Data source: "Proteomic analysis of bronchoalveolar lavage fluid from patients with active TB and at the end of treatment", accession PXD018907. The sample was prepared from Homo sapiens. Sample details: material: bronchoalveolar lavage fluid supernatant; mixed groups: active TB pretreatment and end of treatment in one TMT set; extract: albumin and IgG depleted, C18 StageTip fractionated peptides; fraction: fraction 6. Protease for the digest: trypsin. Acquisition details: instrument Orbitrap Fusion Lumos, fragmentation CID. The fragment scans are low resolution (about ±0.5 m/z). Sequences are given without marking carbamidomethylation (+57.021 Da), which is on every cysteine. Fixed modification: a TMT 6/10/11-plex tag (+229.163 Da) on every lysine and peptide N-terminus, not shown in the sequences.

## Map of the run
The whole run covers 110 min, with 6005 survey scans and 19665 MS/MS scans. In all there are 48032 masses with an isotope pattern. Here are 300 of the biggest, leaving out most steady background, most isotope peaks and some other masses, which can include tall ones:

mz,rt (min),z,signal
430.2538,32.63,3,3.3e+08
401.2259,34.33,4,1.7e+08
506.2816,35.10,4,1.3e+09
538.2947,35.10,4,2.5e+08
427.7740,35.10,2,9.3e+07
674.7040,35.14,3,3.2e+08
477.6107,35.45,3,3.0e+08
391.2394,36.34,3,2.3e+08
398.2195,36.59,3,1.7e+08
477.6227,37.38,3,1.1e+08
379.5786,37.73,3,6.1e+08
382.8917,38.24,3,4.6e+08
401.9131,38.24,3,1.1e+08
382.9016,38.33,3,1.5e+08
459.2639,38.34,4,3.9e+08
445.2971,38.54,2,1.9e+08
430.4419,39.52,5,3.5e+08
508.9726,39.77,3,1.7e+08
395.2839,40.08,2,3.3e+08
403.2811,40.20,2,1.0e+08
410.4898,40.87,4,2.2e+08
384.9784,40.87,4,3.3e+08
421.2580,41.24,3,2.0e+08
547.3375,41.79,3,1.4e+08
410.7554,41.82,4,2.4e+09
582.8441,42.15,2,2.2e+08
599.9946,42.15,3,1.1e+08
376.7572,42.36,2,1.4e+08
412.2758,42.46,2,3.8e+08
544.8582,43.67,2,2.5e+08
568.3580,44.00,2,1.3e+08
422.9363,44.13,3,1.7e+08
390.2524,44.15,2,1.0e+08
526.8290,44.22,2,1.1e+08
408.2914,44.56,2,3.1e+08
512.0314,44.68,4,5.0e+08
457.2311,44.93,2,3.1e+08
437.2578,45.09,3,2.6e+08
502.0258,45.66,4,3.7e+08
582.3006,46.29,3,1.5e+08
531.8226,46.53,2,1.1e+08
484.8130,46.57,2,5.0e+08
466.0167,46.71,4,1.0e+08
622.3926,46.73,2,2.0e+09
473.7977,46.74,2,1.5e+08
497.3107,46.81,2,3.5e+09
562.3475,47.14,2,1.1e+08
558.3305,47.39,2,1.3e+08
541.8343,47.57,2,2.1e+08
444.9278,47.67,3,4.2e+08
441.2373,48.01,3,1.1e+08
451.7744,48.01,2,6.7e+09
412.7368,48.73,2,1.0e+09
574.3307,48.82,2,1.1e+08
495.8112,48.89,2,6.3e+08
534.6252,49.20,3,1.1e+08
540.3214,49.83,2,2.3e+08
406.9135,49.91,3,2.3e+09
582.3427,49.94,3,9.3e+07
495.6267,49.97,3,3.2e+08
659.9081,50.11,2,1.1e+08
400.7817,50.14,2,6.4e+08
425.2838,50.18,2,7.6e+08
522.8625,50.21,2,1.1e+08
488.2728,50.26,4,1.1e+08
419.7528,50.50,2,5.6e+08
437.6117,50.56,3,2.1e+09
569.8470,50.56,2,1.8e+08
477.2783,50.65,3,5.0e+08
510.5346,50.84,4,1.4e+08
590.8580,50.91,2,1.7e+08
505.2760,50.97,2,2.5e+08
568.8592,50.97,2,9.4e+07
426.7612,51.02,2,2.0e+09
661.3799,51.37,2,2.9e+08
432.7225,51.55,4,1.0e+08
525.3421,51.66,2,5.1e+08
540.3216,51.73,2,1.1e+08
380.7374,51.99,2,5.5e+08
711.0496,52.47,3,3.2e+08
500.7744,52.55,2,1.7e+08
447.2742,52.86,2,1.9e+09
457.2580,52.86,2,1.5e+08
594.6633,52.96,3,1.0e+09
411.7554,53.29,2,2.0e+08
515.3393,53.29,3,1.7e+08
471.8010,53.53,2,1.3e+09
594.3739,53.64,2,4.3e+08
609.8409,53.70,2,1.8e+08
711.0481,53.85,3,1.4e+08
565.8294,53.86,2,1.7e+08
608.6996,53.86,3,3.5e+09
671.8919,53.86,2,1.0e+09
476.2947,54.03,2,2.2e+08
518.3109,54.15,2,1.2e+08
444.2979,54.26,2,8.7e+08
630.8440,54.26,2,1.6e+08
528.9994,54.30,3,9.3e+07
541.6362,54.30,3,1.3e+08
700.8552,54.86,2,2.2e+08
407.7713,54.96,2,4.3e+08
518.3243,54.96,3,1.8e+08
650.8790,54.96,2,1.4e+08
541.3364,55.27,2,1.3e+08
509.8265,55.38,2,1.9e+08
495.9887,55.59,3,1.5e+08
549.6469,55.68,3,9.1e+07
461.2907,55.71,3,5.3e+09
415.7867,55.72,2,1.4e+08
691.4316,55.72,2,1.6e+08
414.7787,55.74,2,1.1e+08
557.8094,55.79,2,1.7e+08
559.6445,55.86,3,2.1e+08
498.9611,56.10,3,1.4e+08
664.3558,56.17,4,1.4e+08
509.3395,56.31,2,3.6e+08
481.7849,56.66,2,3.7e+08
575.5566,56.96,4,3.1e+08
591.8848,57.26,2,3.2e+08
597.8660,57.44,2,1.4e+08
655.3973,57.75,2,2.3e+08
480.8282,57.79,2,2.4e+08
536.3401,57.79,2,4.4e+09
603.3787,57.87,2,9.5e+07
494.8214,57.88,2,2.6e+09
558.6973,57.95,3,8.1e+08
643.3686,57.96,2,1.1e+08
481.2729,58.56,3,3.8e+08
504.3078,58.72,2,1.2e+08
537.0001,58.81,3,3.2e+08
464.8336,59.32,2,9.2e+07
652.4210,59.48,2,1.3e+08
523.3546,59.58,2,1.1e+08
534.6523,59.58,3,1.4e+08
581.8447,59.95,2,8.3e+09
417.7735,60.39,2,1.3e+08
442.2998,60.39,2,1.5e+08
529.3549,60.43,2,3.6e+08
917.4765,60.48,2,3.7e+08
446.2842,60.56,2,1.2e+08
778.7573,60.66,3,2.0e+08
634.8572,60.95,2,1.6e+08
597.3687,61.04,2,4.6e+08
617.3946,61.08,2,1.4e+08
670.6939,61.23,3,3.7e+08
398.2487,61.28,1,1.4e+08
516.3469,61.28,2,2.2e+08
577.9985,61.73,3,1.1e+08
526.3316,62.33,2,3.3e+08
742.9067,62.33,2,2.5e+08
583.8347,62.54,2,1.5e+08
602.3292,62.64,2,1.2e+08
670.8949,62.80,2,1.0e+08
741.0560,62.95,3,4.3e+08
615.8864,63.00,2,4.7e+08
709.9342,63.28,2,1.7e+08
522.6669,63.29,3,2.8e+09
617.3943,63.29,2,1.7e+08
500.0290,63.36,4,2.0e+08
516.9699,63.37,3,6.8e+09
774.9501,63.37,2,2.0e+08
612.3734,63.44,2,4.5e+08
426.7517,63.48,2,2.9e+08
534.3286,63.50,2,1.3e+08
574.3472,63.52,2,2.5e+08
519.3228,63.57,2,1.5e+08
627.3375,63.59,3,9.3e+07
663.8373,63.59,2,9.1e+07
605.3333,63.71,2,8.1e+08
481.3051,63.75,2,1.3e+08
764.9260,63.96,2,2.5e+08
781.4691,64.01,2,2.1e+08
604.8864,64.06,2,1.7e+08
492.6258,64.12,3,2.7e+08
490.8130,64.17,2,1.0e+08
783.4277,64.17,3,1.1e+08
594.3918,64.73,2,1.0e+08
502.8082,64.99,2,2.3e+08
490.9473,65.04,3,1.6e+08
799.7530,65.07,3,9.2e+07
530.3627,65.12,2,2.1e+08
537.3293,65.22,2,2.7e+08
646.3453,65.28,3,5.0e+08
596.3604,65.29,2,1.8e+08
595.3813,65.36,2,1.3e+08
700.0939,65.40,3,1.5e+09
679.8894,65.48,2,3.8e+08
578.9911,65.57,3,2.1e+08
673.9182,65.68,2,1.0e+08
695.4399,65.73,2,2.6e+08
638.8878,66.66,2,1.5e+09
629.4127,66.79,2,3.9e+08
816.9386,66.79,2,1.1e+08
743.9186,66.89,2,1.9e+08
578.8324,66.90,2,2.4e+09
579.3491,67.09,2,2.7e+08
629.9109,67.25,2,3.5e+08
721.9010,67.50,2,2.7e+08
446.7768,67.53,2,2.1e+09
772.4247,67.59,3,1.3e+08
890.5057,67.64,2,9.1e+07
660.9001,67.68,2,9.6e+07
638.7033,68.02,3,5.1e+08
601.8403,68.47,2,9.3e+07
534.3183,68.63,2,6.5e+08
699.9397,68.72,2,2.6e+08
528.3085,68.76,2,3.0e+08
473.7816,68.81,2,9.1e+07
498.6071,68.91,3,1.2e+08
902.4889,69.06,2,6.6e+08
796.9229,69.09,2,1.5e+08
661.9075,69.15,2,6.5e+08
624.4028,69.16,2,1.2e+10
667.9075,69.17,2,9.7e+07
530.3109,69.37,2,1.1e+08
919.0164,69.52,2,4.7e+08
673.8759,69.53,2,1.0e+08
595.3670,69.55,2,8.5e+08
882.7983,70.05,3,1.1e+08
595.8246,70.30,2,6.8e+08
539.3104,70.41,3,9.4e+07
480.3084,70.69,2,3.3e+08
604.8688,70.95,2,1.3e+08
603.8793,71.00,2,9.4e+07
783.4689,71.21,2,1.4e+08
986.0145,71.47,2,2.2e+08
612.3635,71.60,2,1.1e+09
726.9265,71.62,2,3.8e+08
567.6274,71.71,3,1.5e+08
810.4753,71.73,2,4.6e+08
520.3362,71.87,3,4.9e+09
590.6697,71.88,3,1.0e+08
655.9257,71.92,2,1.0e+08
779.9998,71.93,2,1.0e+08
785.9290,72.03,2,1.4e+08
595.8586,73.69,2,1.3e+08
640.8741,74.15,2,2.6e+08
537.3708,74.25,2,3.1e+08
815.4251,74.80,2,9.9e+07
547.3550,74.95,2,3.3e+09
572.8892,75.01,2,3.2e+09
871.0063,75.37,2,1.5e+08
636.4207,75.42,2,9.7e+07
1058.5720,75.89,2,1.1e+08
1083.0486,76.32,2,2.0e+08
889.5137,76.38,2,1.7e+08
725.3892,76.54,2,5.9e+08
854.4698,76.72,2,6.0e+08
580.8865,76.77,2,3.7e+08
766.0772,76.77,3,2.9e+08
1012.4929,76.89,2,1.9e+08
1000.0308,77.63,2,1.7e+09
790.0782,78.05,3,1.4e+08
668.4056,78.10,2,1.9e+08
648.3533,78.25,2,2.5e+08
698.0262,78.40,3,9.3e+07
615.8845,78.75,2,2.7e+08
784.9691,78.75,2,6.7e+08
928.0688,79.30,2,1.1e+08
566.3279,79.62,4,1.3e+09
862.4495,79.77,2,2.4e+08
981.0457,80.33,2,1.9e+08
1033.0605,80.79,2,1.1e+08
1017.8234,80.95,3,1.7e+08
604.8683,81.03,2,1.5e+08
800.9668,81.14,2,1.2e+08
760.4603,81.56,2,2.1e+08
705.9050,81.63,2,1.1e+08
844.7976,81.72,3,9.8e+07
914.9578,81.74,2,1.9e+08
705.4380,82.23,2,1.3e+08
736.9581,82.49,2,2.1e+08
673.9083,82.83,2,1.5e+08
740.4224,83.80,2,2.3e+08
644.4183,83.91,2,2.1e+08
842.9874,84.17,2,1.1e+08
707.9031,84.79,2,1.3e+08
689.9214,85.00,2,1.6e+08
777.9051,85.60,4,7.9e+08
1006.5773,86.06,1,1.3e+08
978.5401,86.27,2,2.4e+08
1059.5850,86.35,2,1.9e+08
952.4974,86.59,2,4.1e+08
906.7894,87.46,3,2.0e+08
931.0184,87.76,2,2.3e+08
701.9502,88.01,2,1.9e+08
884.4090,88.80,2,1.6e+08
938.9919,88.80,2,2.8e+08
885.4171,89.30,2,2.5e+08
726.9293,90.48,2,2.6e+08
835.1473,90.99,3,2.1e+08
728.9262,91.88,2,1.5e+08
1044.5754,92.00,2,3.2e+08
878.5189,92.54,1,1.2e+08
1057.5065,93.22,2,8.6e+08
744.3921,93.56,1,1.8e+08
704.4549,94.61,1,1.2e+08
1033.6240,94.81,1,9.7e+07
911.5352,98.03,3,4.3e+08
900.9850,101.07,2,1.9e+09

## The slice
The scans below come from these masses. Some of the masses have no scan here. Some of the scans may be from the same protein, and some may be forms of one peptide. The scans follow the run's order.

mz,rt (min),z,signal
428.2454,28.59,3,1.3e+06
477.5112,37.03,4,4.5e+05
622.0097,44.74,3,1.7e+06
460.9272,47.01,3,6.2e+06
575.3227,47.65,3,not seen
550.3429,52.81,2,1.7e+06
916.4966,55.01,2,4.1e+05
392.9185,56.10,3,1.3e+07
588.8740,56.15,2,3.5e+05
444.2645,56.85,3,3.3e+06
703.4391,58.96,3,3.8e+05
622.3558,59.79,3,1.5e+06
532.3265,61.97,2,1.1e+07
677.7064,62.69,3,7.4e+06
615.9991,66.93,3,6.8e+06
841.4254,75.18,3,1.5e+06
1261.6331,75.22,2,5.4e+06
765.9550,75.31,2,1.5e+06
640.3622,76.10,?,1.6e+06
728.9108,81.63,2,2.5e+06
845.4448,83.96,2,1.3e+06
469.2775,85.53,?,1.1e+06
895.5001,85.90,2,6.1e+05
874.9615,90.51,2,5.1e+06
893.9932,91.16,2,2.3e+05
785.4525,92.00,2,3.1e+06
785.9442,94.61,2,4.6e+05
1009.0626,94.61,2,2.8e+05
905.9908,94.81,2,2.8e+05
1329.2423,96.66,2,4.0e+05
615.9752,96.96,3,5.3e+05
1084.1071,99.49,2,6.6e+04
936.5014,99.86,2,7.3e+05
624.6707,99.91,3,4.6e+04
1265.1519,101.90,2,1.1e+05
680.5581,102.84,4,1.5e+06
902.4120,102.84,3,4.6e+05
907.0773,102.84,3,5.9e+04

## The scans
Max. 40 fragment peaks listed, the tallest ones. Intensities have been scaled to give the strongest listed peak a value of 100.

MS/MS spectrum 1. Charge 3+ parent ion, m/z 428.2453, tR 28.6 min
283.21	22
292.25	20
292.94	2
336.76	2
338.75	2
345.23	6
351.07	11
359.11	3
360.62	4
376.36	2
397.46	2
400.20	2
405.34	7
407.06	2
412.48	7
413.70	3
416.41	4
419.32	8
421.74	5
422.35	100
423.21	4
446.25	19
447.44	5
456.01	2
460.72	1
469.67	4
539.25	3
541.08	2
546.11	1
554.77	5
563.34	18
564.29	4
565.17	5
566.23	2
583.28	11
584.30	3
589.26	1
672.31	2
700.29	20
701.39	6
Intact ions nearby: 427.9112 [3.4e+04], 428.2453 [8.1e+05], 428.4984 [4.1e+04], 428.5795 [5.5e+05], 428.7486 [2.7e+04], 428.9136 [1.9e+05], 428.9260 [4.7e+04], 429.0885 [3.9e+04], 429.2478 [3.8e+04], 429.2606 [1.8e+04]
Labelled peaks:
  422.35 prec-H2O^3
  283.21 y5-H2O^2
  292.25 y5^2
  700.29 b4
  446.25 y4
  563.34 b3
  351.07 b4^2
  583.28 y5
  419.32 b5^2
  701.39 b4 M+1
  345.23 y3
  447.44 y4 M+1
  554.77 b8^2
  564.29 b3 M+1
  584.30 y5 M+1
  400.20 b2
Ranking:
* GIYHHTGLR | confident

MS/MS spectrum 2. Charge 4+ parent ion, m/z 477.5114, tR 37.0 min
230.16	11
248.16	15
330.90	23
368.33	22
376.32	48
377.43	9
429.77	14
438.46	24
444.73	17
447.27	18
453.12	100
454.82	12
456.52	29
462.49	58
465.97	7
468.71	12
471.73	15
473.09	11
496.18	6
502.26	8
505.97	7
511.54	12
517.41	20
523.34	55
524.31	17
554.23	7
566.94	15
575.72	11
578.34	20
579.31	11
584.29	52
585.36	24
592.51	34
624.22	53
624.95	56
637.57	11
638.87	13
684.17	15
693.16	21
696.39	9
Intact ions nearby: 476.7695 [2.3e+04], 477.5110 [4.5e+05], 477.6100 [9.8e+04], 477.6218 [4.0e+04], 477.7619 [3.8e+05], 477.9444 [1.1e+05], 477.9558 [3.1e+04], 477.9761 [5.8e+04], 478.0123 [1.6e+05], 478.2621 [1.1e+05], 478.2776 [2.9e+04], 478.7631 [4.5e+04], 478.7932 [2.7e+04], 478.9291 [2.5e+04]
Labelled peaks:
  462.49 b7^3
  523.34 y2
  624.22 b6^2
  376.32 y1
  438.46 b3^2
  330.90 y3^2
  693.16 b7^2
  524.31 y2 M+1
  566.94 b5^2
  468.71 y5^2
  473.09 prec-H2O^4
  377.43 y1 M+1
Ranking:
* KQCPCDHFK | confident

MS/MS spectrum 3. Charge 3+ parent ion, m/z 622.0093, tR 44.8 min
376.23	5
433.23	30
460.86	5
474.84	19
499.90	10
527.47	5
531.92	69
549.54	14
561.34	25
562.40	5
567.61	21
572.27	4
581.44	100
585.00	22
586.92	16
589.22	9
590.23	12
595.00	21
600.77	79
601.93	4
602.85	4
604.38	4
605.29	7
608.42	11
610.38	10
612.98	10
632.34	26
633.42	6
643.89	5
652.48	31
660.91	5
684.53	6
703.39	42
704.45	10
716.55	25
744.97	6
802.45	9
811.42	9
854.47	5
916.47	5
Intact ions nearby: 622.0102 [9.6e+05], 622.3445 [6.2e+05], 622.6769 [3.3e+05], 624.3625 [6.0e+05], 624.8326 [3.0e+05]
Labelled peaks:
  581.44 b8^2
  531.92 b7^2
  703.39 y5
  652.48 b10^2
  433.23 y2
  632.34 y4
  716.55 b11^2
  561.34 y3
  474.84 b6^2
  704.45 y5 M+1
  811.42 b5
  802.45 y6
  633.42 y4 M+1
  916.47 y7
  562.40 y3 M+1
  527.47 y8^2
  376.23 y1
  572.27 b8-H2O^2
Ranking:
* M(+15.99)ISYAHNVAAQGK | confident

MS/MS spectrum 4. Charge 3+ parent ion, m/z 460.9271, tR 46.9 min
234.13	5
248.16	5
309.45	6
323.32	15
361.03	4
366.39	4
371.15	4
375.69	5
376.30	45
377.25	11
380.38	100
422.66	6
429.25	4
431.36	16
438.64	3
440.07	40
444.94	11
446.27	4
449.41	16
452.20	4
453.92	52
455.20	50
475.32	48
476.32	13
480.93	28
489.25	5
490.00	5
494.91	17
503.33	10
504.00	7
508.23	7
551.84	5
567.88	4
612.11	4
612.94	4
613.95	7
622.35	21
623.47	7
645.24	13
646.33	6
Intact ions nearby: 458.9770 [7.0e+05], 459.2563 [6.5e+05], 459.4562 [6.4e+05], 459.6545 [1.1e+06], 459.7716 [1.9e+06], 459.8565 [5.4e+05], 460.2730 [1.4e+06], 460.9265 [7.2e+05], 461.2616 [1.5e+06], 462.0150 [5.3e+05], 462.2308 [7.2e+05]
Labelled peaks:
  380.38 b4^2
  453.92 b5^2
  455.20 prec-H2O^3
  475.32 y2
  376.30 y1
  622.35 y3
  494.91 y6^2
  323.32 b3^2
  476.32 y2 M+1
  645.24 b3
  377.25 y1 M+1
  444.94 b5-H2O^2
  503.33 b6^2
  623.47 y3 M+1
  508.23 b2
  646.33 b3 M+1
Ranking:
* YDHNFVK | confident

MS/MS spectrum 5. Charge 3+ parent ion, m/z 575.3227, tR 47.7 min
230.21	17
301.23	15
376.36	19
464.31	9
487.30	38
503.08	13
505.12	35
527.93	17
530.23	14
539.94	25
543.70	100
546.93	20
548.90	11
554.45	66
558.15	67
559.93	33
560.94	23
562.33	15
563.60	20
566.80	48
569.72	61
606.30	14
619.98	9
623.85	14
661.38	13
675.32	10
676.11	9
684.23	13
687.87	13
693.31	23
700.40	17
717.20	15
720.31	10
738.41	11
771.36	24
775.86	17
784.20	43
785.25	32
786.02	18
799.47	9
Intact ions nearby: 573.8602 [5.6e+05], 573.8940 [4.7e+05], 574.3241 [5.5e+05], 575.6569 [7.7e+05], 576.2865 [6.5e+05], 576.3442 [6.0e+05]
Labelled peaks:
  554.45 b3
  505.12 y2
  559.93 b7^2
  376.36 y1
  700.40 b4-NH3
  717.20 b4
  606.30 y3
  503.08 b6^2
  720.31 y4
  675.32 b9^2
Ranking:
* RAPYWTNTEK | fairly confident

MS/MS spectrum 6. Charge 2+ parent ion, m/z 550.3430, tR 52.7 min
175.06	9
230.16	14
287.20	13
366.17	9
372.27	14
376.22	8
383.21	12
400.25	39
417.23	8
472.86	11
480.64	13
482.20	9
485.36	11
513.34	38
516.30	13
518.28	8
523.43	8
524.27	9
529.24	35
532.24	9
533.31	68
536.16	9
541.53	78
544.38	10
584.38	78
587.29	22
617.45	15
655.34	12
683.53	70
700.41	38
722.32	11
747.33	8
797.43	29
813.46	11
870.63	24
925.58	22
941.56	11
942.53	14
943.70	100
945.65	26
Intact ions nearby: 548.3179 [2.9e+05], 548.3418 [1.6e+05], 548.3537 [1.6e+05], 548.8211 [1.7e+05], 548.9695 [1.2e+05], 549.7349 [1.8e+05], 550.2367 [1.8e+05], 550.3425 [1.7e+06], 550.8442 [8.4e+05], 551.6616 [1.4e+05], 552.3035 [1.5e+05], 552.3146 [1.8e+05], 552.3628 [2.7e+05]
Labelled peaks:
  584.38 b4
  541.53 prec-H2O^2
  683.53 b5
  400.25 b2
  700.41 y6
  513.34 b3
  797.43 b6
  925.58 b7
  587.29 y5
  372.27 a2
  287.20 b1
  516.30 y4
  485.36 a3
  813.46 y7
  175.06 y1
  417.23 y3
Ranking:
* GLLAVNQR | confident

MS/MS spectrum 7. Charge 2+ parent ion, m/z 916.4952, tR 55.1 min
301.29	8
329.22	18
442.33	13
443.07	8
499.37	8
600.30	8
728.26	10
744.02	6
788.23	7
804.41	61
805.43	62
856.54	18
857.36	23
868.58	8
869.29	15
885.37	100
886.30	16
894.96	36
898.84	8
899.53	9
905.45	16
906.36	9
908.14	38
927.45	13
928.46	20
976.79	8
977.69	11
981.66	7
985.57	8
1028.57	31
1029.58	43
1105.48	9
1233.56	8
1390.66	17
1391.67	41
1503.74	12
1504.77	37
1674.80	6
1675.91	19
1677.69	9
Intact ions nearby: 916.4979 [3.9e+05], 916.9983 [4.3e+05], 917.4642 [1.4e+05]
Labelled peaks:
  804.41 y8
  1028.57 b8
  329.22 b1
  856.54 b6
  1390.66 y14
  905.45 y9
  442.33 b2
  927.45 b7
  1503.74 y15
  728.26 b5
  906.36 y9 M+1
  899.53 a7
  301.29 a1
  499.37 b3
  600.30 b4
Ranking:
* VIGTQQATPGPAYSGR | confident

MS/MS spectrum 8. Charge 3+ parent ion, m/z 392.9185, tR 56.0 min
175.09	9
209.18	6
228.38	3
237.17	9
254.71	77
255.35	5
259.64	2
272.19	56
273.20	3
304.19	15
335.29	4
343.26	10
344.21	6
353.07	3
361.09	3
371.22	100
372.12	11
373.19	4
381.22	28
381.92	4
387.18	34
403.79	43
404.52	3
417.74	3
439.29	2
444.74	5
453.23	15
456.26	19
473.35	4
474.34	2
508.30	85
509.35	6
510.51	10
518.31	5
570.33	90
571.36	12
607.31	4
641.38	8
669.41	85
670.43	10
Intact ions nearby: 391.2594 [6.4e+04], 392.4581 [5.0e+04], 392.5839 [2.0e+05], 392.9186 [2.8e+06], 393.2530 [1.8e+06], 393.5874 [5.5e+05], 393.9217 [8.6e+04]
Labelled peaks:
  371.22 y3
  570.33 b3
  669.41 b4
  508.30 y4
  254.71 y4^2
  272.19 y2
  403.79 b5^2
  387.18 prec-H2O^3
  456.26 b2
  453.23 b6^2
  304.19 y5^2
  571.36 b3 M+1
  372.12 y3 M+1
  343.26 b1
  670.43 b4 M+1
  175.09 y1
  509.35 y4 M+1
  335.29 b4^2
  607.31 y5
  361.09 y6^2
  417.74 y7^2
Ranking:
* ILNVHVPR | confident

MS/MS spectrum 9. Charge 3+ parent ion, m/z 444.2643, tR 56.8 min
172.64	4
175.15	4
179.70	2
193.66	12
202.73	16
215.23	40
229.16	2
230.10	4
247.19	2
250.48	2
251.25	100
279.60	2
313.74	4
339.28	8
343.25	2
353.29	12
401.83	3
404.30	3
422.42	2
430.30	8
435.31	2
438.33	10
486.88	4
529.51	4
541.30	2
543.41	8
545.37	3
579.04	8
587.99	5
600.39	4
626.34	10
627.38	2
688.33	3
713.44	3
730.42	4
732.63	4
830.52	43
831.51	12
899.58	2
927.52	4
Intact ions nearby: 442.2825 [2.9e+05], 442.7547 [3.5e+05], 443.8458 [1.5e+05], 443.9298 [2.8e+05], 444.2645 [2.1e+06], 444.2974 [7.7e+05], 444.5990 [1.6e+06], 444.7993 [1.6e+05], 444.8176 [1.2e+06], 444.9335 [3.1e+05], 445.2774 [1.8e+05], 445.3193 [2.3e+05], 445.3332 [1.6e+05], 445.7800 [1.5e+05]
Labelled peaks:
  251.25 b2^2
  830.52 y8
  193.66 b1^2
  353.29 b4^2
  831.51 y8 M+1
  626.34 y6
  438.33 prec-H2O^3
  579.04 b9^2
  430.30 y4
  543.41 b8^2
  486.88 b7^2
  529.51 y5
  313.74 y6^2
  175.15 y1
  401.83 b5^2
  688.33 b4-NH3
  229.16 y2-NH3
  627.38 y6 M+1
Ranking:
* RN(+0.98)GFPVALAR | confident

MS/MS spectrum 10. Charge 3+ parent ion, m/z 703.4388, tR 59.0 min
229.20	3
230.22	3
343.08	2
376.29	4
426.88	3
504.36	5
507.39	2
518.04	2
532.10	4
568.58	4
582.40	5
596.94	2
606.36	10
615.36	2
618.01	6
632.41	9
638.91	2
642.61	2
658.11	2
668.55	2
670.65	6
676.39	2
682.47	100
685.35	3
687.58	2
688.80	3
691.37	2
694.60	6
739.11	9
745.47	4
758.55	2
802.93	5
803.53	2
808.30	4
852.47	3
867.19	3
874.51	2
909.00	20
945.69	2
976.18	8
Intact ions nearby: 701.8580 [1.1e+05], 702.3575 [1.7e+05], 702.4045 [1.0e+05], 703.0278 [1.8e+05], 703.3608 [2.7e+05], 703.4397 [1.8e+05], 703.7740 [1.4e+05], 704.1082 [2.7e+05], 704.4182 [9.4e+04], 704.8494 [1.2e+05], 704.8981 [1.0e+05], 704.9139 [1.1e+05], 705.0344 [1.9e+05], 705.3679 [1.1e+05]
Labelled peaks:
  682.47 b9^2
  632.41 y3
  739.11 b10^2
  618.01 b8^2
  802.93 b11^2
  582.40 b7^2
  504.36 y2
  376.29 y1
  532.10 b6^2
  745.47 y4
  867.19 b12^2
  852.47 b4
  426.88 b4^2
  615.36 y3-NH3
  874.51 y5
Ranking:
* PKPAPLTAEIQQK | confident

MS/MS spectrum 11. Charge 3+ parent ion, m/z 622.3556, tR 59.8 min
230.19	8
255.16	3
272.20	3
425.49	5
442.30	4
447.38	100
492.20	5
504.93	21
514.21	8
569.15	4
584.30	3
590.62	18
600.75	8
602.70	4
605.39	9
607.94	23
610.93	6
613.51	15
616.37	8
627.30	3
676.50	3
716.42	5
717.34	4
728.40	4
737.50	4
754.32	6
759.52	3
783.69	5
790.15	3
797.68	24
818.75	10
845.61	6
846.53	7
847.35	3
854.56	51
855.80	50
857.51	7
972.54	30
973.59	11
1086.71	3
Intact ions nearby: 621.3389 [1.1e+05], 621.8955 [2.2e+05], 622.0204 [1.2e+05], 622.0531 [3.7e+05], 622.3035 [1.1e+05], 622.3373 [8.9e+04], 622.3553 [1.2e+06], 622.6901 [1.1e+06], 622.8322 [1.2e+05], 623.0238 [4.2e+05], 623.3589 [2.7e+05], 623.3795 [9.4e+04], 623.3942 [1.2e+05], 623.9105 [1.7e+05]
Labelled peaks:
  447.38 y5^2
  972.54 b7
  797.68 b10^2
  504.93 y6^2
  973.59 b7 M+1
  514.21 b3
  857.51 b6
  728.40 b5
  272.20 y2
  790.15 y11^2
  627.30 b4
  676.50 y9^2
  255.16 y2-NH3
Ranking:
* GLNLTEDTYKPR | confident

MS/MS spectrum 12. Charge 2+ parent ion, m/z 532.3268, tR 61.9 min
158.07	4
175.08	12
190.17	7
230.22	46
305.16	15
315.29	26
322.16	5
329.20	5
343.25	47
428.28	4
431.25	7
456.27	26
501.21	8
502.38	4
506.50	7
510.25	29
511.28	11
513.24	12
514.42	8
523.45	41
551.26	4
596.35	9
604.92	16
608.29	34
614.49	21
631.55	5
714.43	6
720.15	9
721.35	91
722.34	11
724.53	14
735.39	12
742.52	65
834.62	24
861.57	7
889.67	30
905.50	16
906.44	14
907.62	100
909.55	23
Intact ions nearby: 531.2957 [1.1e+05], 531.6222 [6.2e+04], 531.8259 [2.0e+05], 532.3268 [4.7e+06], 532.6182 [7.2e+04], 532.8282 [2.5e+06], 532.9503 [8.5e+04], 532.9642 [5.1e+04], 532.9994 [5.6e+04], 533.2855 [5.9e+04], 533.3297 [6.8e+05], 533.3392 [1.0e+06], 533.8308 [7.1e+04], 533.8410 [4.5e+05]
Labelled peaks:
  721.35 y6
  742.52 b5
  343.25 b1
  523.45 prec-H2O^2
  608.29 y5
  315.29 a1
  456.27 b2
  614.49 b4
  305.16 y2-NH3 or y5^2
  724.53 b5-H2O
  175.08 y1
  513.24 b3
  722.34 y6 M+1
  596.35 b4-H2O
  861.57 a6
  714.43 a5
  322.16 y2
  551.26 y4
  428.28 a2
  158.07 y1-NH3
Ranking:
* IIGTQFR | confident

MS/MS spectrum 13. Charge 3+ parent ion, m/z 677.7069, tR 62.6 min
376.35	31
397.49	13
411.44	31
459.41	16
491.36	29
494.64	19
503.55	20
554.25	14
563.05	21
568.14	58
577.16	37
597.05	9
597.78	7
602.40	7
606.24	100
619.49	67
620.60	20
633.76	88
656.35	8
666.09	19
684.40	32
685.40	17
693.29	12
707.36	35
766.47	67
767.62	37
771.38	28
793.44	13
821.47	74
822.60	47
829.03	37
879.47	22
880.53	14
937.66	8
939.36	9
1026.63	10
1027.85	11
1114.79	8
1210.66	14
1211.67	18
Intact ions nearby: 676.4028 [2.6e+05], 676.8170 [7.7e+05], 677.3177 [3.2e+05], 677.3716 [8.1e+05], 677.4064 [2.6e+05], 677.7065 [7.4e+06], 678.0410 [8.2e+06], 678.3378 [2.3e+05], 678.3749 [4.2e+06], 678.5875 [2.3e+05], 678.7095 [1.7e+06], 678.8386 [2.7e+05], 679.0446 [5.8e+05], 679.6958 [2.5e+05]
Labelled peaks:
  606.24 y8^2
  633.76 b9^2
  821.47 b5
  766.47 y4
  619.49 y3
  822.60 b5 M+1
  577.16 b8^2
  767.62 y4 M+1
  707.36 b10^2
  684.40 b4
  376.35 y1
  411.44 b5^2
  491.36 y2
  771.38 b11^2
  879.47 y5
  503.55 b7^2
  620.60 y3 M+1
  685.40 b4 M+1
  459.41 b2
  1210.66 y8
  880.53 y5 M+1
  793.44 a5
  1026.63 y6
  597.05 y8-H2O^2
  656.35 a4
  602.40 y3-NH3
Ranking:
* QTPQHPSFLFQDK | confident

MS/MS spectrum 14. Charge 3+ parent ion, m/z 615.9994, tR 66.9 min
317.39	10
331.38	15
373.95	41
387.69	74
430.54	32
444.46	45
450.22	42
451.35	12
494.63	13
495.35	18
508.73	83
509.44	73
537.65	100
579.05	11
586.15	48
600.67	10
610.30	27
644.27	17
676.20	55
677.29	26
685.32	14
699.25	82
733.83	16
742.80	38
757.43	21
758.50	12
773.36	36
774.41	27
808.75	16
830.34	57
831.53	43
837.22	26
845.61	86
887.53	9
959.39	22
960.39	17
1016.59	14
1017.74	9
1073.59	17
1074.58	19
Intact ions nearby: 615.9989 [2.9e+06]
Labelled peaks:
  537.65 b7^2
  508.73 b6^2
  699.25 b10^2
  830.34 y8
  676.20 y6
  586.15 b8^2
  444.46 b5^2
  450.22 y4
  742.80 b11^2
  773.36 y7
  610.30 prec-H2O^3
  677.29 y6 M+1
  959.39 y9
  757.43 b4-NH3
  644.27 b3-NH3
  1073.59 b7
  733.83 b11-NH3^2 or b11-H2O^2
  331.38 b3^2
  1016.59 b6
  451.35 y4 M+1
  758.50 b4-NH3 M+1
  887.53 b5
  1017.74 b6 M+1
Ranking:
* RFQLLEGPPESMGR | confident

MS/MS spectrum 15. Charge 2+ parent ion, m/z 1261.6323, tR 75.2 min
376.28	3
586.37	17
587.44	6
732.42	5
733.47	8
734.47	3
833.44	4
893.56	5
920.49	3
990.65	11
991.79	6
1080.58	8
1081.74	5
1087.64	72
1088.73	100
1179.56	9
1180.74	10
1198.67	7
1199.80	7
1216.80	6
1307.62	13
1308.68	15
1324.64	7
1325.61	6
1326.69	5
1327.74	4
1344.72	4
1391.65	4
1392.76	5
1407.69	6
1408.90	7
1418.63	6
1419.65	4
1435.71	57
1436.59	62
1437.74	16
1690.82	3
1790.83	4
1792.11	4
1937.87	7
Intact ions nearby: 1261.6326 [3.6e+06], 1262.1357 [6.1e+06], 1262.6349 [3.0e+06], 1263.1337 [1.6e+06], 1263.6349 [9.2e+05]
Labelled peaks:
  1088.73 y16-H2O^2
  1087.64 y7
  1436.59 b10 M+1
  1435.71 b10
  586.37 y3 or b3-NH3
  1307.62 b9
  990.65 y6
  1179.56 b8
  1080.58 b7
  733.47 y4
  1198.67 y8-NH3
  991.79 y6 M+1
  1407.69 a10
  1418.63 b10-NH3
  893.56 y5
  732.42 b4
  1081.74 b7 M+1
  1419.65 b10-NH3 M+1
  1790.83 y13
  833.44 b5
  734.47 y4 M+1
  376.28 y1
  920.49 b6
Ranking:
* VNCETSCVQQPPCFPLK | confident

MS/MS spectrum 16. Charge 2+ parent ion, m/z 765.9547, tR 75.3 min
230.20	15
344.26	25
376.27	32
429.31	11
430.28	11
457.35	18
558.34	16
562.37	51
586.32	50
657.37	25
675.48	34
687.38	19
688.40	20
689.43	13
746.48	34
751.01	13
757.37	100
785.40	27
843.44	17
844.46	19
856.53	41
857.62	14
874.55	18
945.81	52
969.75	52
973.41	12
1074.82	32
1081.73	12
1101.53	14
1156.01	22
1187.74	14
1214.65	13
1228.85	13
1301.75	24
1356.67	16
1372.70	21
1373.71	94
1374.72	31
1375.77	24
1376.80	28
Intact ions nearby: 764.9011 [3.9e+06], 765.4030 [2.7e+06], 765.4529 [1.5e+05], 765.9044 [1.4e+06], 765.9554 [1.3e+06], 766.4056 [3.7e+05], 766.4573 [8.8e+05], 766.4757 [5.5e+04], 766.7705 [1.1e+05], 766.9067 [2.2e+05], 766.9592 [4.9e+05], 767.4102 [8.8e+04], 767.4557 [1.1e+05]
Labelled peaks:
  757.37 prec-H2O^2
  969.75 b7
  945.81 y6
  562.37 y2
  586.32 b3
  856.53 b6
  746.48 y4
  675.48 y3
  1074.82 y7
  376.27 y1
  785.40 b5
  657.37 b4
  344.26 b1
  457.35 b2
  874.55 y5
  558.34 a3
  1187.74 y8
  857.62 b6 M+1
  429.31 a2
Ranking:
* NLEAQALWK | confident

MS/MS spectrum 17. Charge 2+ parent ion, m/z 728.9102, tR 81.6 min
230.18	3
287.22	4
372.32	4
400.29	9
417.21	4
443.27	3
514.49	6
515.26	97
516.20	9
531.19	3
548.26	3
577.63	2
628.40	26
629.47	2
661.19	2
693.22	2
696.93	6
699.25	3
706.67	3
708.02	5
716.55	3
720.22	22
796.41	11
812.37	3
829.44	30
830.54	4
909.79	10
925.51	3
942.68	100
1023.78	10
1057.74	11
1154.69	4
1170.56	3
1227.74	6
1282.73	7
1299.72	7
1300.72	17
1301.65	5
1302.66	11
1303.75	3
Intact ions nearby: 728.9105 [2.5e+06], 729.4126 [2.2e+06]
Labelled peaks:
  942.68 y8
  515.26 b3
  829.44 y7
  628.40 b4
  720.22 prec-H2O^2
  1057.74 y9
  796.41 b6
  1023.78 b8
  400.29 b2
  516.20 b3 M+1
  1282.73 b10
  1154.69 b9
  372.32 a2
  287.22 b1
  830.54 y7 M+1
  417.21 y3-NH3
  925.51 y8-NH3
  812.37 y7-NH3
  548.26 y4
  531.19 y4-NH3
  1170.56 y10
  629.47 b4 M+1
Ranking:
* GLDLPALNMQR | confident

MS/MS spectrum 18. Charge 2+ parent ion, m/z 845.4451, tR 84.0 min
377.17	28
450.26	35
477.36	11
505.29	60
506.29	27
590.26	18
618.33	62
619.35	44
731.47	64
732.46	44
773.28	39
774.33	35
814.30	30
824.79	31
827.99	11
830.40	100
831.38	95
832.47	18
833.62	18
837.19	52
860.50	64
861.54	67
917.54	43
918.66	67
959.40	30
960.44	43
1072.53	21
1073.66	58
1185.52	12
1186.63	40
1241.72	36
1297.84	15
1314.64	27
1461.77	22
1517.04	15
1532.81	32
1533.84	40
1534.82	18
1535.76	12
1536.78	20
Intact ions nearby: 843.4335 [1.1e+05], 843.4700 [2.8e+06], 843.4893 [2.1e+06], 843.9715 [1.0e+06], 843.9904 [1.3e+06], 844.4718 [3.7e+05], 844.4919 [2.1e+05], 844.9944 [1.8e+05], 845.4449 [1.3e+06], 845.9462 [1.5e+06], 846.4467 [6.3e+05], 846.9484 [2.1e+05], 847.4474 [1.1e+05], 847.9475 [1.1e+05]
Relative to scan 14, the neutral mass is about 156.10 Da lighter. Recurring here: scan 14's y4, y7, y8 and y9. Moved by the same mass: scan 14's b5 to 731.47 (b4 here), b6 to 860.50 (b5 here), b7 to 917.54 (b6 here).
Labelled peaks:
  830.40 y8
  860.50 b5
  731.47 b4
  618.33 b3
  505.29 b2
  917.54 b6
  773.28 y7
  450.26 y4
  959.40 y9
  377.17 b1
  506.29 b2 M+1
  1072.53 y10
  590.26 a3
  1185.52 y11
  477.36 a2
Ranking:
* FQLLEGPPESMGR | confident

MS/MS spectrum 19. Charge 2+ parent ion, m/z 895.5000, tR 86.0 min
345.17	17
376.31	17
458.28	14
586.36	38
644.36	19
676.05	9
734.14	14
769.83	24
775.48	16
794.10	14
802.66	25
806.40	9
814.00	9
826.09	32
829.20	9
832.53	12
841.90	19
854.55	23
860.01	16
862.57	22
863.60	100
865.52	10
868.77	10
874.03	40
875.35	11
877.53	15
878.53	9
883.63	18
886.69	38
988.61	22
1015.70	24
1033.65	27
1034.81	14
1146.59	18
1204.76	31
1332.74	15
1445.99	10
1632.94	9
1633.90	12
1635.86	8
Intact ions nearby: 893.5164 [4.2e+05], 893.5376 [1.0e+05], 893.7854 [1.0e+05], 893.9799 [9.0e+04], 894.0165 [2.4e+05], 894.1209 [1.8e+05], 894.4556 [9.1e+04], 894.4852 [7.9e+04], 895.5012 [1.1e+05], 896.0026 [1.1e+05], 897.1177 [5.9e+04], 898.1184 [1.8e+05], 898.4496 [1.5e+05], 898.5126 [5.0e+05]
Labelled peaks:
  586.36 y3
  886.69 prec-H2O^2
  1204.76 b9
  802.66 y5
  1015.70 y8
  988.61 b7
  644.36 b3
  883.63 y6-H2O
  1146.59 y9
  376.31 y1
  345.17 b1
  775.48 b4
  1332.74 y10
  458.28 b2
  832.53 b5
  1445.99 y11
Ranking:
* DIWMGGVSEPLK | confident

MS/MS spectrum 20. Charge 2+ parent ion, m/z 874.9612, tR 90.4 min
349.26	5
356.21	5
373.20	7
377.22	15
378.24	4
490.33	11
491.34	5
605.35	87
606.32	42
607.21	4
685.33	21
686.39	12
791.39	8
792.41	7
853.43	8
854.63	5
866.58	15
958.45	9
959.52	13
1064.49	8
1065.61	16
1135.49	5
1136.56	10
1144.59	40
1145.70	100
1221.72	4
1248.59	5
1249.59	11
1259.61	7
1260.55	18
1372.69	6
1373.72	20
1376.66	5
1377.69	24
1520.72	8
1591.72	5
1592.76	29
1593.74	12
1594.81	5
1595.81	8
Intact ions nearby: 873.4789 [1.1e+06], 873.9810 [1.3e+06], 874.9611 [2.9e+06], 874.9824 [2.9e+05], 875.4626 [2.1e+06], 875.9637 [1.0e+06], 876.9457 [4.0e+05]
Labelled peaks:
  605.35 b3
  606.32 b3 M+1
  1144.59 y10
  685.33 y6
  377.22 b1
  686.39 y6 M+1
  490.33 b2
  958.45 y9
  1064.49 b7
  791.39 b4
  853.43 y8-H2O
  1259.61 y11
  373.20 y3
  1372.69 y12
  349.26 a1
  356.21 y3-NH3
  1376.66 b10
  1135.49 b8
  1248.59 b9
  378.24 b1 M+1
Ranking:
* FLDWSGEALQPTR | confident

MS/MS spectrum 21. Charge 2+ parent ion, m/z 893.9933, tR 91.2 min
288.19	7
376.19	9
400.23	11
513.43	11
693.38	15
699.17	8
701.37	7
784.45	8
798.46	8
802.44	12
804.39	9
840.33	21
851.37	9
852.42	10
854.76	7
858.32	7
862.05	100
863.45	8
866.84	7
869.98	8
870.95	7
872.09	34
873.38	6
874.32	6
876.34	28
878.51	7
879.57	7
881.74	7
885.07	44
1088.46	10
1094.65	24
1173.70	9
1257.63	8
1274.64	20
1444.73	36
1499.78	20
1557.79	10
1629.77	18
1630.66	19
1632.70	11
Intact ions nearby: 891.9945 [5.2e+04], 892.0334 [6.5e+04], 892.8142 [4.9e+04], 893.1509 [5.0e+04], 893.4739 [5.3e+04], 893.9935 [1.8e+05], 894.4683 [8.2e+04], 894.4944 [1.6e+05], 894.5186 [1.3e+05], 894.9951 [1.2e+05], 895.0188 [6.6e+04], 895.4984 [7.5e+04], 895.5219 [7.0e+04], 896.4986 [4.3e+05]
Labelled peaks:
  885.07 prec-H2O^2
  1444.73 y12
  1094.65 b8
  1274.64 y10
  1499.78 b11
  693.38 y5
  802.44 b6
  400.23 b2
  513.43 b3
  1173.70 y9
  804.39 y6-H2O
  784.45 b6-H2O
  288.19 y2
  701.37 b5
Ranking:
* LGITSTYEYLELR | confident

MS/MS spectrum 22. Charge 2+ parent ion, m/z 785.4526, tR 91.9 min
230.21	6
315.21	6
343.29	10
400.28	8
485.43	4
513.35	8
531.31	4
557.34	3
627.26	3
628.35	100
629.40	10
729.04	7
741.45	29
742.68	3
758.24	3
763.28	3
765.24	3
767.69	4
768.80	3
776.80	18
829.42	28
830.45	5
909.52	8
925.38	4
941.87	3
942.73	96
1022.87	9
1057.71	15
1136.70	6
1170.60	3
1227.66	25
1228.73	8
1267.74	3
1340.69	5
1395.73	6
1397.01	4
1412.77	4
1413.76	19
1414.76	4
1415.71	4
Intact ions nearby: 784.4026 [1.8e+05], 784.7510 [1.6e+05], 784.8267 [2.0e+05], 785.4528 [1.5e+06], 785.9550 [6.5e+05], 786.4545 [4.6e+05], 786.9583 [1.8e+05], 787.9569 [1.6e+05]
Relative to scan 17, this peptide measures about 113.08 Da heavier. Recurring here: that scan's y7, y8, y9 and y10. Shifted by that mass: that scan's b1 to 400.28 (b2 here), b2 to 513.35 (b3 here), b3 to 628.35 (b4 here), b4 to 741.45 (b5 here), b6 to 909.52 (b7 here).
Labelled peaks:
  628.35 b4
  942.73 y8
  741.45 b5
  829.42 y7
  1227.66 y11
  1057.71 y9
  343.29 b1
  629.40 b4 M+1
  1228.73 y11 M+1
  909.52 b7
  513.35 b3
  400.28 b2
  1395.73 b11
  1136.70 b9
  315.21 a1
  830.45 y7 M+1
  485.43 a3
  531.31 y4-NH3
  1267.74 b10
  1170.60 y10
Ranking:
* IGLDLPALNMQR | confident

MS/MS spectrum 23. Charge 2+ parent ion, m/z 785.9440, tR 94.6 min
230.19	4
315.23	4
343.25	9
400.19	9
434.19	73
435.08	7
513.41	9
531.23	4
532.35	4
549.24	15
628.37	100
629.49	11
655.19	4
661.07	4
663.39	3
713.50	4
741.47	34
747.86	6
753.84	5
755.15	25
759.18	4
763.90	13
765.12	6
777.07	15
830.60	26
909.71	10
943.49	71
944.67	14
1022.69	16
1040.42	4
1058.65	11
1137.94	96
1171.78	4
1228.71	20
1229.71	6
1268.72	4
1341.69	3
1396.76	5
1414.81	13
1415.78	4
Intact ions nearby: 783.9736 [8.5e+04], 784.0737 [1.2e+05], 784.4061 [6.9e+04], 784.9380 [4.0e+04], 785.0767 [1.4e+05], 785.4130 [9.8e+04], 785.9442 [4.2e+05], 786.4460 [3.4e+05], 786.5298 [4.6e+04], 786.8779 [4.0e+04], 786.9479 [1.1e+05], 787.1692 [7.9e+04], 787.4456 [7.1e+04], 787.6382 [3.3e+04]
Relative to scan 22, this peptide measures about 0.98 Da heavier. Shared peaks include that scan's b1, b2, b3, b4, b5 and b7.
Labelled peaks:
  628.37 b4
  434.19 y3
  943.49 y8
  741.47 b5
  830.60 y7
  1228.71 y11
  1022.69 b8
  777.07 prec-H2O^2
  549.24 y4
  944.67 y8 M+1
  1058.65 y9
  629.49 b4 M+1
  909.71 b7
  343.25 b1
  400.19 b2
  513.41 b3
  435.08 y3 M+1
  1229.71 y11 M+1
  1396.76 b11
  1268.72 b10
  531.23 y4-H2O
  1040.42 y9-H2O
  713.50 a5
  1171.78 y10
  315.23 a1
Ranking:
* IGLDLPALN(+0.98)MQR | confident

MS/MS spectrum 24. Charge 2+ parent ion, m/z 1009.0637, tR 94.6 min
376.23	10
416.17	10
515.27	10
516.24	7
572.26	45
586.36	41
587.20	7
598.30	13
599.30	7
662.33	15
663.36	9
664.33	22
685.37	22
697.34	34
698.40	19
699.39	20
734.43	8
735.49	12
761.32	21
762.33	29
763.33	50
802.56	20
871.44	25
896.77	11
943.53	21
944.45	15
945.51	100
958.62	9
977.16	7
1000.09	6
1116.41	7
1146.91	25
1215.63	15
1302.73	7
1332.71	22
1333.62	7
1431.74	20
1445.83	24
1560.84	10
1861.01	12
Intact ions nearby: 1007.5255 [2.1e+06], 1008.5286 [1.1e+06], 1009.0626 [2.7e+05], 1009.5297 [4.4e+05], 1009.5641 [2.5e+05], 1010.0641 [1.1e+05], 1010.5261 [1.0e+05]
Relative to scan 19, this peptide measures about 227.13 Da heavier. Recurring here: that scan's y1, y3, y5, y10 and y11. Moved by the same mass: that scan's b1 to 572.26 (b3 here), b2 to 685.37 (b4 here), b3 to 871.44 (b5 here), b7 to 1215.63 (b9 here), b9 to 1431.74 (b11 here).
Labelled peaks:
  572.26 b3
  586.36 y3
  697.34 y4-H2O
  871.44 b5
  1445.83 y11
  1332.71 y10
  685.37 b4
  802.56 y5
  1431.74 b11
  1215.63 b9
  1560.84 y12
  376.23 y1
  958.62 y7
  587.20 y3 M+1
  1116.41 b8
  1333.62 y10 M+1
  1302.73 b10
  1000.09 prec-H2O^2
Ranking:
* NIDIWMGGVSEPLK | confident

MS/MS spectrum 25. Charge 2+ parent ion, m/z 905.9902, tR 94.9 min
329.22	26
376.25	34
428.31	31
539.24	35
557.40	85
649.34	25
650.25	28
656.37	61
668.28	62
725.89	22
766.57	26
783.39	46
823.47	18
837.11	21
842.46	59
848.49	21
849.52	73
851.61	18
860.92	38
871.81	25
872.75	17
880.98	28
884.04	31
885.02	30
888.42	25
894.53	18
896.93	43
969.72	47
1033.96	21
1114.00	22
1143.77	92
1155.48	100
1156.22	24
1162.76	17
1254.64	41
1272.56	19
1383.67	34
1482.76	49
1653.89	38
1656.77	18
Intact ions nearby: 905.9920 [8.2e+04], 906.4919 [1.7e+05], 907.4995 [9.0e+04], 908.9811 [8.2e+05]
Labelled peaks:
  1155.48 y6
  557.40 b3
  668.28 y3
  656.37 b4
  842.46 b5
  1482.76 y9
  783.39 y4
  896.93 prec-H2O^2
  1254.64 y7
  539.24 y2
  1383.67 y8
  376.25 y1
  428.31 b2
  329.22 b1
  1272.56 b8
Ranking:
* VVEVWWDEYK | confident

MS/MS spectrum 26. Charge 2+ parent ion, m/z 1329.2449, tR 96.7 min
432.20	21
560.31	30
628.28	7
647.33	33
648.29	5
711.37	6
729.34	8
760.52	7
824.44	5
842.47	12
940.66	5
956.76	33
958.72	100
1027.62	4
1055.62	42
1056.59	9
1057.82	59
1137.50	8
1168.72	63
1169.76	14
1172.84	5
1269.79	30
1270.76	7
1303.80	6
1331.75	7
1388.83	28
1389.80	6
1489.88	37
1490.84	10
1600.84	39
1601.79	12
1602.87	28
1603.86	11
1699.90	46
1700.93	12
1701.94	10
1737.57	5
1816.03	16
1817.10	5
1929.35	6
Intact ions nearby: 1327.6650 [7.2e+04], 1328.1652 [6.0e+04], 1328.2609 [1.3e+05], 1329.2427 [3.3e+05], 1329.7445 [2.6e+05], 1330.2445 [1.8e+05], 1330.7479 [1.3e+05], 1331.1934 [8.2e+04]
Labelled peaks:
  958.72 y7
  1168.72 b9
  1057.82 y8
  1699.90 b14
  1055.62 b8
  1600.84 b13
  1489.88 y12
  647.33 y4
  1269.79 y10
  560.31 y3
  1388.83 b11
  1602.87 y13
  432.20 b2
  1816.03 y15
  1169.76 b9 M+1
  1601.79 b13 M+1
  842.47 b6
  1700.93 b14 M+1
  1603.86 y13 M+1
  1701.94 y14
  1490.84 y12 M+1
  1056.59 b8 M+1
  729.34 b5
  760.52 y5
  628.28 b4
  1331.75 b10
  1270.76 y10 M+1
  711.37 b5-H2O
  1303.80 a10
  1389.80 b11 M+1
  940.66 y7-H2O
  1817.10 y15 M+1
  824.44 b6-H2O
  648.29 y4 M+1
  1172.84 y9
  1027.62 a8
Ranking:
* SDPVTLNVLYGPDVPTISPSK | confident

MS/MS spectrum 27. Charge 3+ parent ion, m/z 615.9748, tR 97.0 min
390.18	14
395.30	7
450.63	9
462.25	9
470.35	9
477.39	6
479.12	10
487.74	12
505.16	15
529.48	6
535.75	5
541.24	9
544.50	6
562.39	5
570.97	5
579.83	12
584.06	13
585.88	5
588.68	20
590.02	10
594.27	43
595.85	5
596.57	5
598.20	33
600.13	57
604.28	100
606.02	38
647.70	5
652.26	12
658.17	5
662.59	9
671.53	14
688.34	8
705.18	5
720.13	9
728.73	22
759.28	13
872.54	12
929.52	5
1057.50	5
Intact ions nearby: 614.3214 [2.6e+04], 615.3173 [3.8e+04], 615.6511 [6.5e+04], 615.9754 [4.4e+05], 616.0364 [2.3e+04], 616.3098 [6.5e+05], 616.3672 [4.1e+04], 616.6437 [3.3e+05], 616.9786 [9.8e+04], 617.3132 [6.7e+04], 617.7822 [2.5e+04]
Labelled peaks:
  728.73 b11^2
  390.18 y3
  759.28 b5
  872.54 b6
  487.74 y8^2
  579.83 y10^2
  541.24 b3-H2O
  688.34 b4
  395.30 y6^2
  544.50 y9^2
  529.48 b8^2
  658.17 y5-H2O
  929.52 b7
  570.97 y10-H2O^2
  585.88 b9^2
  1057.50 b8
Ranking:
* ELSEALGQIFDSQR + an aluminium ion in place of three protons (+23.958 Da) (site open) | fairly confident

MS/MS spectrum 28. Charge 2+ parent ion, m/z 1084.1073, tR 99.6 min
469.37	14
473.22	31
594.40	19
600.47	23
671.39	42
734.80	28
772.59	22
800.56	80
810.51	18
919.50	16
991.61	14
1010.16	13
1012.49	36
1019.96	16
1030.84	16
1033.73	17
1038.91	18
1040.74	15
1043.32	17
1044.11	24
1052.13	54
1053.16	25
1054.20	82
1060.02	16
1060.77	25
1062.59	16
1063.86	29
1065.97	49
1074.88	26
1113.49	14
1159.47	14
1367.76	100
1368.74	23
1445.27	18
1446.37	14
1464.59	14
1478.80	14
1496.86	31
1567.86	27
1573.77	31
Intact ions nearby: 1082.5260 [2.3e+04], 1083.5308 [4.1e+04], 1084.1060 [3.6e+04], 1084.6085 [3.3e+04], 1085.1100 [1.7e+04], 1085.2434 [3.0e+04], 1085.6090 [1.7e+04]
Labelled peaks:
  1367.76 y10
  800.56 b6
  671.39 b5
  1012.49 b8
  1496.86 y11
  1573.77 b13
  1567.86 y12
  1074.88 prec-H2O^2
  1368.74 y10 M+1
  600.47 b4
  772.59 a6
  594.40 y3
  810.51 y5
  1159.47 b9
  1478.80 y11-H2O
  469.37 b3-H2O
  991.61 y7-NH3
Ranking:
* VASLAEPDFVVTDFAK | confident

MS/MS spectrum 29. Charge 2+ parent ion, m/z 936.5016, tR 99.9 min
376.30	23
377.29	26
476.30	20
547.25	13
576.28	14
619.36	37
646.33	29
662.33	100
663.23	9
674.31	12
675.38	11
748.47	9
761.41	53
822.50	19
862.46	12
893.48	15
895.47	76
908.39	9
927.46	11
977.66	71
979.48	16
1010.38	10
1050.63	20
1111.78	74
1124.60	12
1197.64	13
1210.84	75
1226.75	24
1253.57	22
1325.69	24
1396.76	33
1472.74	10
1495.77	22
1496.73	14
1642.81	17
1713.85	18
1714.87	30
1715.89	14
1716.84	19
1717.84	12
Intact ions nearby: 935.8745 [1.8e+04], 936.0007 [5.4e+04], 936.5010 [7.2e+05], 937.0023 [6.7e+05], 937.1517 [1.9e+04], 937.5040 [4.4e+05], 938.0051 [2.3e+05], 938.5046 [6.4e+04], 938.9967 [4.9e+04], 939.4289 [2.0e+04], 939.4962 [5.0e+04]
Labelled peaks:
  662.33 b4
  895.47 y5
  1210.84 y8
  1111.78 y7
  977.66 b7
  761.41 b5
  619.36 y3
  1396.76 y10
  377.29 b1
  1325.69 y9
  376.30 y1
  1495.77 y11
  1253.57 b9
  476.30 b2
  547.25 b3 or y7-H2O^2
  1124.60 b8
  862.46 b6
  927.46 prec-H2O^2
  748.47 y4
  663.23 b4 M+1
Ranking:
* FVADVTDFEGWK | confident

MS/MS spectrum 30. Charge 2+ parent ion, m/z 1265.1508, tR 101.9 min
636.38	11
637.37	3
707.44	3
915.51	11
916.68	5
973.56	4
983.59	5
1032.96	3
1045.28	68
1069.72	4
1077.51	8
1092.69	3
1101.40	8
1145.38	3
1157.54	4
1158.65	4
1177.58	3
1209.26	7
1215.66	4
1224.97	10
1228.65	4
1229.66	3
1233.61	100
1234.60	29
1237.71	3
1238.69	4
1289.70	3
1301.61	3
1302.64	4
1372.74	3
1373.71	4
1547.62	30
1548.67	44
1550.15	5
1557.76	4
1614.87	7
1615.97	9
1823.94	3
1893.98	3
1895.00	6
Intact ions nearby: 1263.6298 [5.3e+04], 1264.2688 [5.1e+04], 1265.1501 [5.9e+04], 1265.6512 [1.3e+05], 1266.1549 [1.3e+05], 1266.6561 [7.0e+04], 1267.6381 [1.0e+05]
Labelled peaks:
  1157.54 b9
  973.56 b7
  1228.65 b10
  1229.66 b10 M+1
  1372.74 y10
  1301.61 y9
Ranking:
* VPSTETEALASNLM(+15.99)GMFEK | doubtful
* VPSTETEALASNLMGM(+15.99)FEK | doubtful
The peaks do not settle the modification site.

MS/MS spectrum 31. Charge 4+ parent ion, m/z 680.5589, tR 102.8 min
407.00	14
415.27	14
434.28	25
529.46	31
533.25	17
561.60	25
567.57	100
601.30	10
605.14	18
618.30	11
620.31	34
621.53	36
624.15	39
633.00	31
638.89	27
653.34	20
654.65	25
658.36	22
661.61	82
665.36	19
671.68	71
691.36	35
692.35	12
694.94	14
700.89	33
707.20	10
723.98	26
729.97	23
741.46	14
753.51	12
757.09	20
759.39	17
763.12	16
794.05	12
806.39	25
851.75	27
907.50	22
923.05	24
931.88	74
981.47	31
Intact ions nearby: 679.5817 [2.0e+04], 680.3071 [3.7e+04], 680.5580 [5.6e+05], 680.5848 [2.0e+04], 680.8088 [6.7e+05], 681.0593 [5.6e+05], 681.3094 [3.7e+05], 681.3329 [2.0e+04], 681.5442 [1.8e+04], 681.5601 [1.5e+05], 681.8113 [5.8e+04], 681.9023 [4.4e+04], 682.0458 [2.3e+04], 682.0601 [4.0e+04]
Labelled peaks:
  691.36 y6
  620.31 y5
  434.28 y3
  806.39 y7
  658.36 b4
  907.50 y8
  533.25 y4
  759.39 b5
  741.46 b5-H2O
  415.27 b2
  692.35 y6 M+1
  794.05 y13^2
  601.30 b3
Ranking:
* GQWGTVCDNLWDLTDASVVCR and a calcium ion in place of two protons (+37.947 Da), position not fixed by the fragments | fairly confident

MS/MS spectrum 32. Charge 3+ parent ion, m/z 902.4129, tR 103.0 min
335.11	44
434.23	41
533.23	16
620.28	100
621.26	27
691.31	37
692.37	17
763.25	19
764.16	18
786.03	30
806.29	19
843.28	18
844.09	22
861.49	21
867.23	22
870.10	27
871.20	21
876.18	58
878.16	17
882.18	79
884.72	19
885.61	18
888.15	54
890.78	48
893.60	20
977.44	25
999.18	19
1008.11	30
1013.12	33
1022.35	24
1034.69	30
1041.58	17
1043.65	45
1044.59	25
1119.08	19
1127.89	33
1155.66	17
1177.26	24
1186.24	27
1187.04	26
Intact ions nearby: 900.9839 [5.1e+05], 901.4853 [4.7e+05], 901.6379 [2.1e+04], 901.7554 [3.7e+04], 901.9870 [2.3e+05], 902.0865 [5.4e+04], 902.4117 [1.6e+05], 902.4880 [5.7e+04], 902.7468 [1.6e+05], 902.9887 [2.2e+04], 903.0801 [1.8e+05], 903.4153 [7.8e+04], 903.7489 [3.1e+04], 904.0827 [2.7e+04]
Labelled peaks:
  620.28 y5
  888.15 b13^2
  1043.65 b16^2
  335.11 y2
  434.23 y3
  691.31 y6
  1008.11 b15^2
  621.26 y5 M+1
  1186.24 b19^2
  692.37 y6 M+1
  533.23 y4
Ranking:
* GQWGTVCDNLWDLTDASVVCR and an aluminium ion in place of three protons (+23.958 Da), position not fixed by the fragments | tentative

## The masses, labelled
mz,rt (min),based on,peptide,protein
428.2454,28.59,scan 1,GIYHHTGLR,CTSC
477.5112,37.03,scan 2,KQCPCDHFK,CXCL17
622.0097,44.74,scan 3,M(+15.99)ISYAHNVAAQGK,GDI1
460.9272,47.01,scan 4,YDHNFVK,CTSC
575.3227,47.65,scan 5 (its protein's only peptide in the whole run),RAPYWTNTEK,FGFR2 (rests on one peptide)
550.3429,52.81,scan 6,GLLAVNQR,MPO
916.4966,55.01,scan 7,VIGTQQATPGPAYSGR,CEACAM6 (or a close relative)
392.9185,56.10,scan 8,ILNVHVPR,BPIFB2
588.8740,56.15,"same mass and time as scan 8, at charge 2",ILNVHVPR,BPIFB2
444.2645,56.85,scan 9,RN(+0.98)GFPVALAR,MPO
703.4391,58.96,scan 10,PKPAPLTAEIQQK,CTSC
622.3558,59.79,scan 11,GLNLTEDTYKPR,LGALS3BP
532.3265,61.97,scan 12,IIGTQFR,MPO
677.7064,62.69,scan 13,QTPQHPSFLFQDK,LGALS3BP
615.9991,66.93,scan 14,RFQLLEGPPESMGR,GDI1
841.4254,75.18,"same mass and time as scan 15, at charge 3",VNCETSCVQQPPCFPLK,MPO
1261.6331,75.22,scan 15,VNCETSCVQQPPCFPLK,MPO
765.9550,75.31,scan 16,NLEAQALWK,LGALS3BP
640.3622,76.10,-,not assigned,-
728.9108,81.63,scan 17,GLDLPALNMQR,MPO
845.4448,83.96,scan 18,FQLLEGPPESMGR,GDI1
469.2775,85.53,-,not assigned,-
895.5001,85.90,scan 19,DIWMGGVSEPLK,MPO
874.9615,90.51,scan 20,FLDWSGEALQPTR,BPIFB2
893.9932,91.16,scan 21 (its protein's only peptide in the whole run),LGITSTYEYLELR,SLC5A8 (rests on one peptide)
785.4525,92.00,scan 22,IGLDLPALNMQR,MPO
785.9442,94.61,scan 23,IGLDLPALN(+0.98)MQR,MPO
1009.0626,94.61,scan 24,NIDIWMGGVSEPLK,MPO
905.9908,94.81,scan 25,VVEVWWDEYK,GALNT7
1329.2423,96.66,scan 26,SDPVTLNVLYGPDVPTISPSK,CEACAM6
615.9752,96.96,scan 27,"ELSEALGQIFDSQR and an aluminium ion in place of three protons (+23.958 Da), position not fixed by the fragments",LGALS3BP
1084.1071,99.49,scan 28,VASLAEPDFVVTDFAK,UBA1
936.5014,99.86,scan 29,FVADVTDFEGWK,LGALS3BP
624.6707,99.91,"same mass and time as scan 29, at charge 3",FVADVTDFEGWK,LGALS3BP
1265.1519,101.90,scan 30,VPSTETEALASNLM(+15.99)GMFEK (only a guess),"GDI1, if the peptide is right"
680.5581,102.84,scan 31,"GQWGTVCDNLWDLTDASVVCR plus a calcium ion in place of two protons (+37.947 Da), site not determined",LGALS3BP
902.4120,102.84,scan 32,"GQWGTVCDNLWDLTDASVVCR plus an aluminium ion in place of three protons (+23.958 Da), site not determined (only a guess)","LGALS3BP, if the peptide is right"
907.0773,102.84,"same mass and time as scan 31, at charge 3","GQWGTVCDNLWDLTDASVVCR and a calcium ion in place of two protons (+37.947 Da), position not fixed by the fragments",LGALS3BP

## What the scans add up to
- Scans 1, 4 and 10: 3 peptides of Dipeptidyl peptidase 1 (CTSC, P53634). These scans cover residues 170-176, 215-227 and 386-394 of its 463 residues.
- Scans 3, 14 and 18: 3 peptides of Rab GDP dissociation inhibitor alpha (GDI1, P31150). These scans cover residues 55-68 and 336-348 of its 447 residues. Scan 30 may belong here too.
- Scans 6, 9, 12, 15, 17, 19, 22, 23 and 24: 8 peptides of Myeloperoxidase (MPO, P05164). These scans cover residues 219-228, 279-295, 361-368, 579-590, 639-652 and 664-670 of its 745 residues.
- Scans 7 and 26: 2 peptides of Cell adhesion molecule CEACAM6 (CEACAM6, P40199). These scans cover residues 83-98 and 226-246 of its 344 residues. 1 of the peptides could also come from a close relative.
- Scans 8 and 20: 2 peptides of BPI fold-containing family B member 2 (BPIFB2, Q8N4F0). These scans cover residues 56-68 and 71-78 of its 458 residues.
- Scans 11, 13, 16, 27, 29 and 31: 6 peptides of Galectin-3-binding protein (LGALS3BP, Q08380). These scans cover residues 43-63, 138-151, 179-187, 396-407, 462-474 and 530-541 of its 585 residues. Scan 32 may belong here too.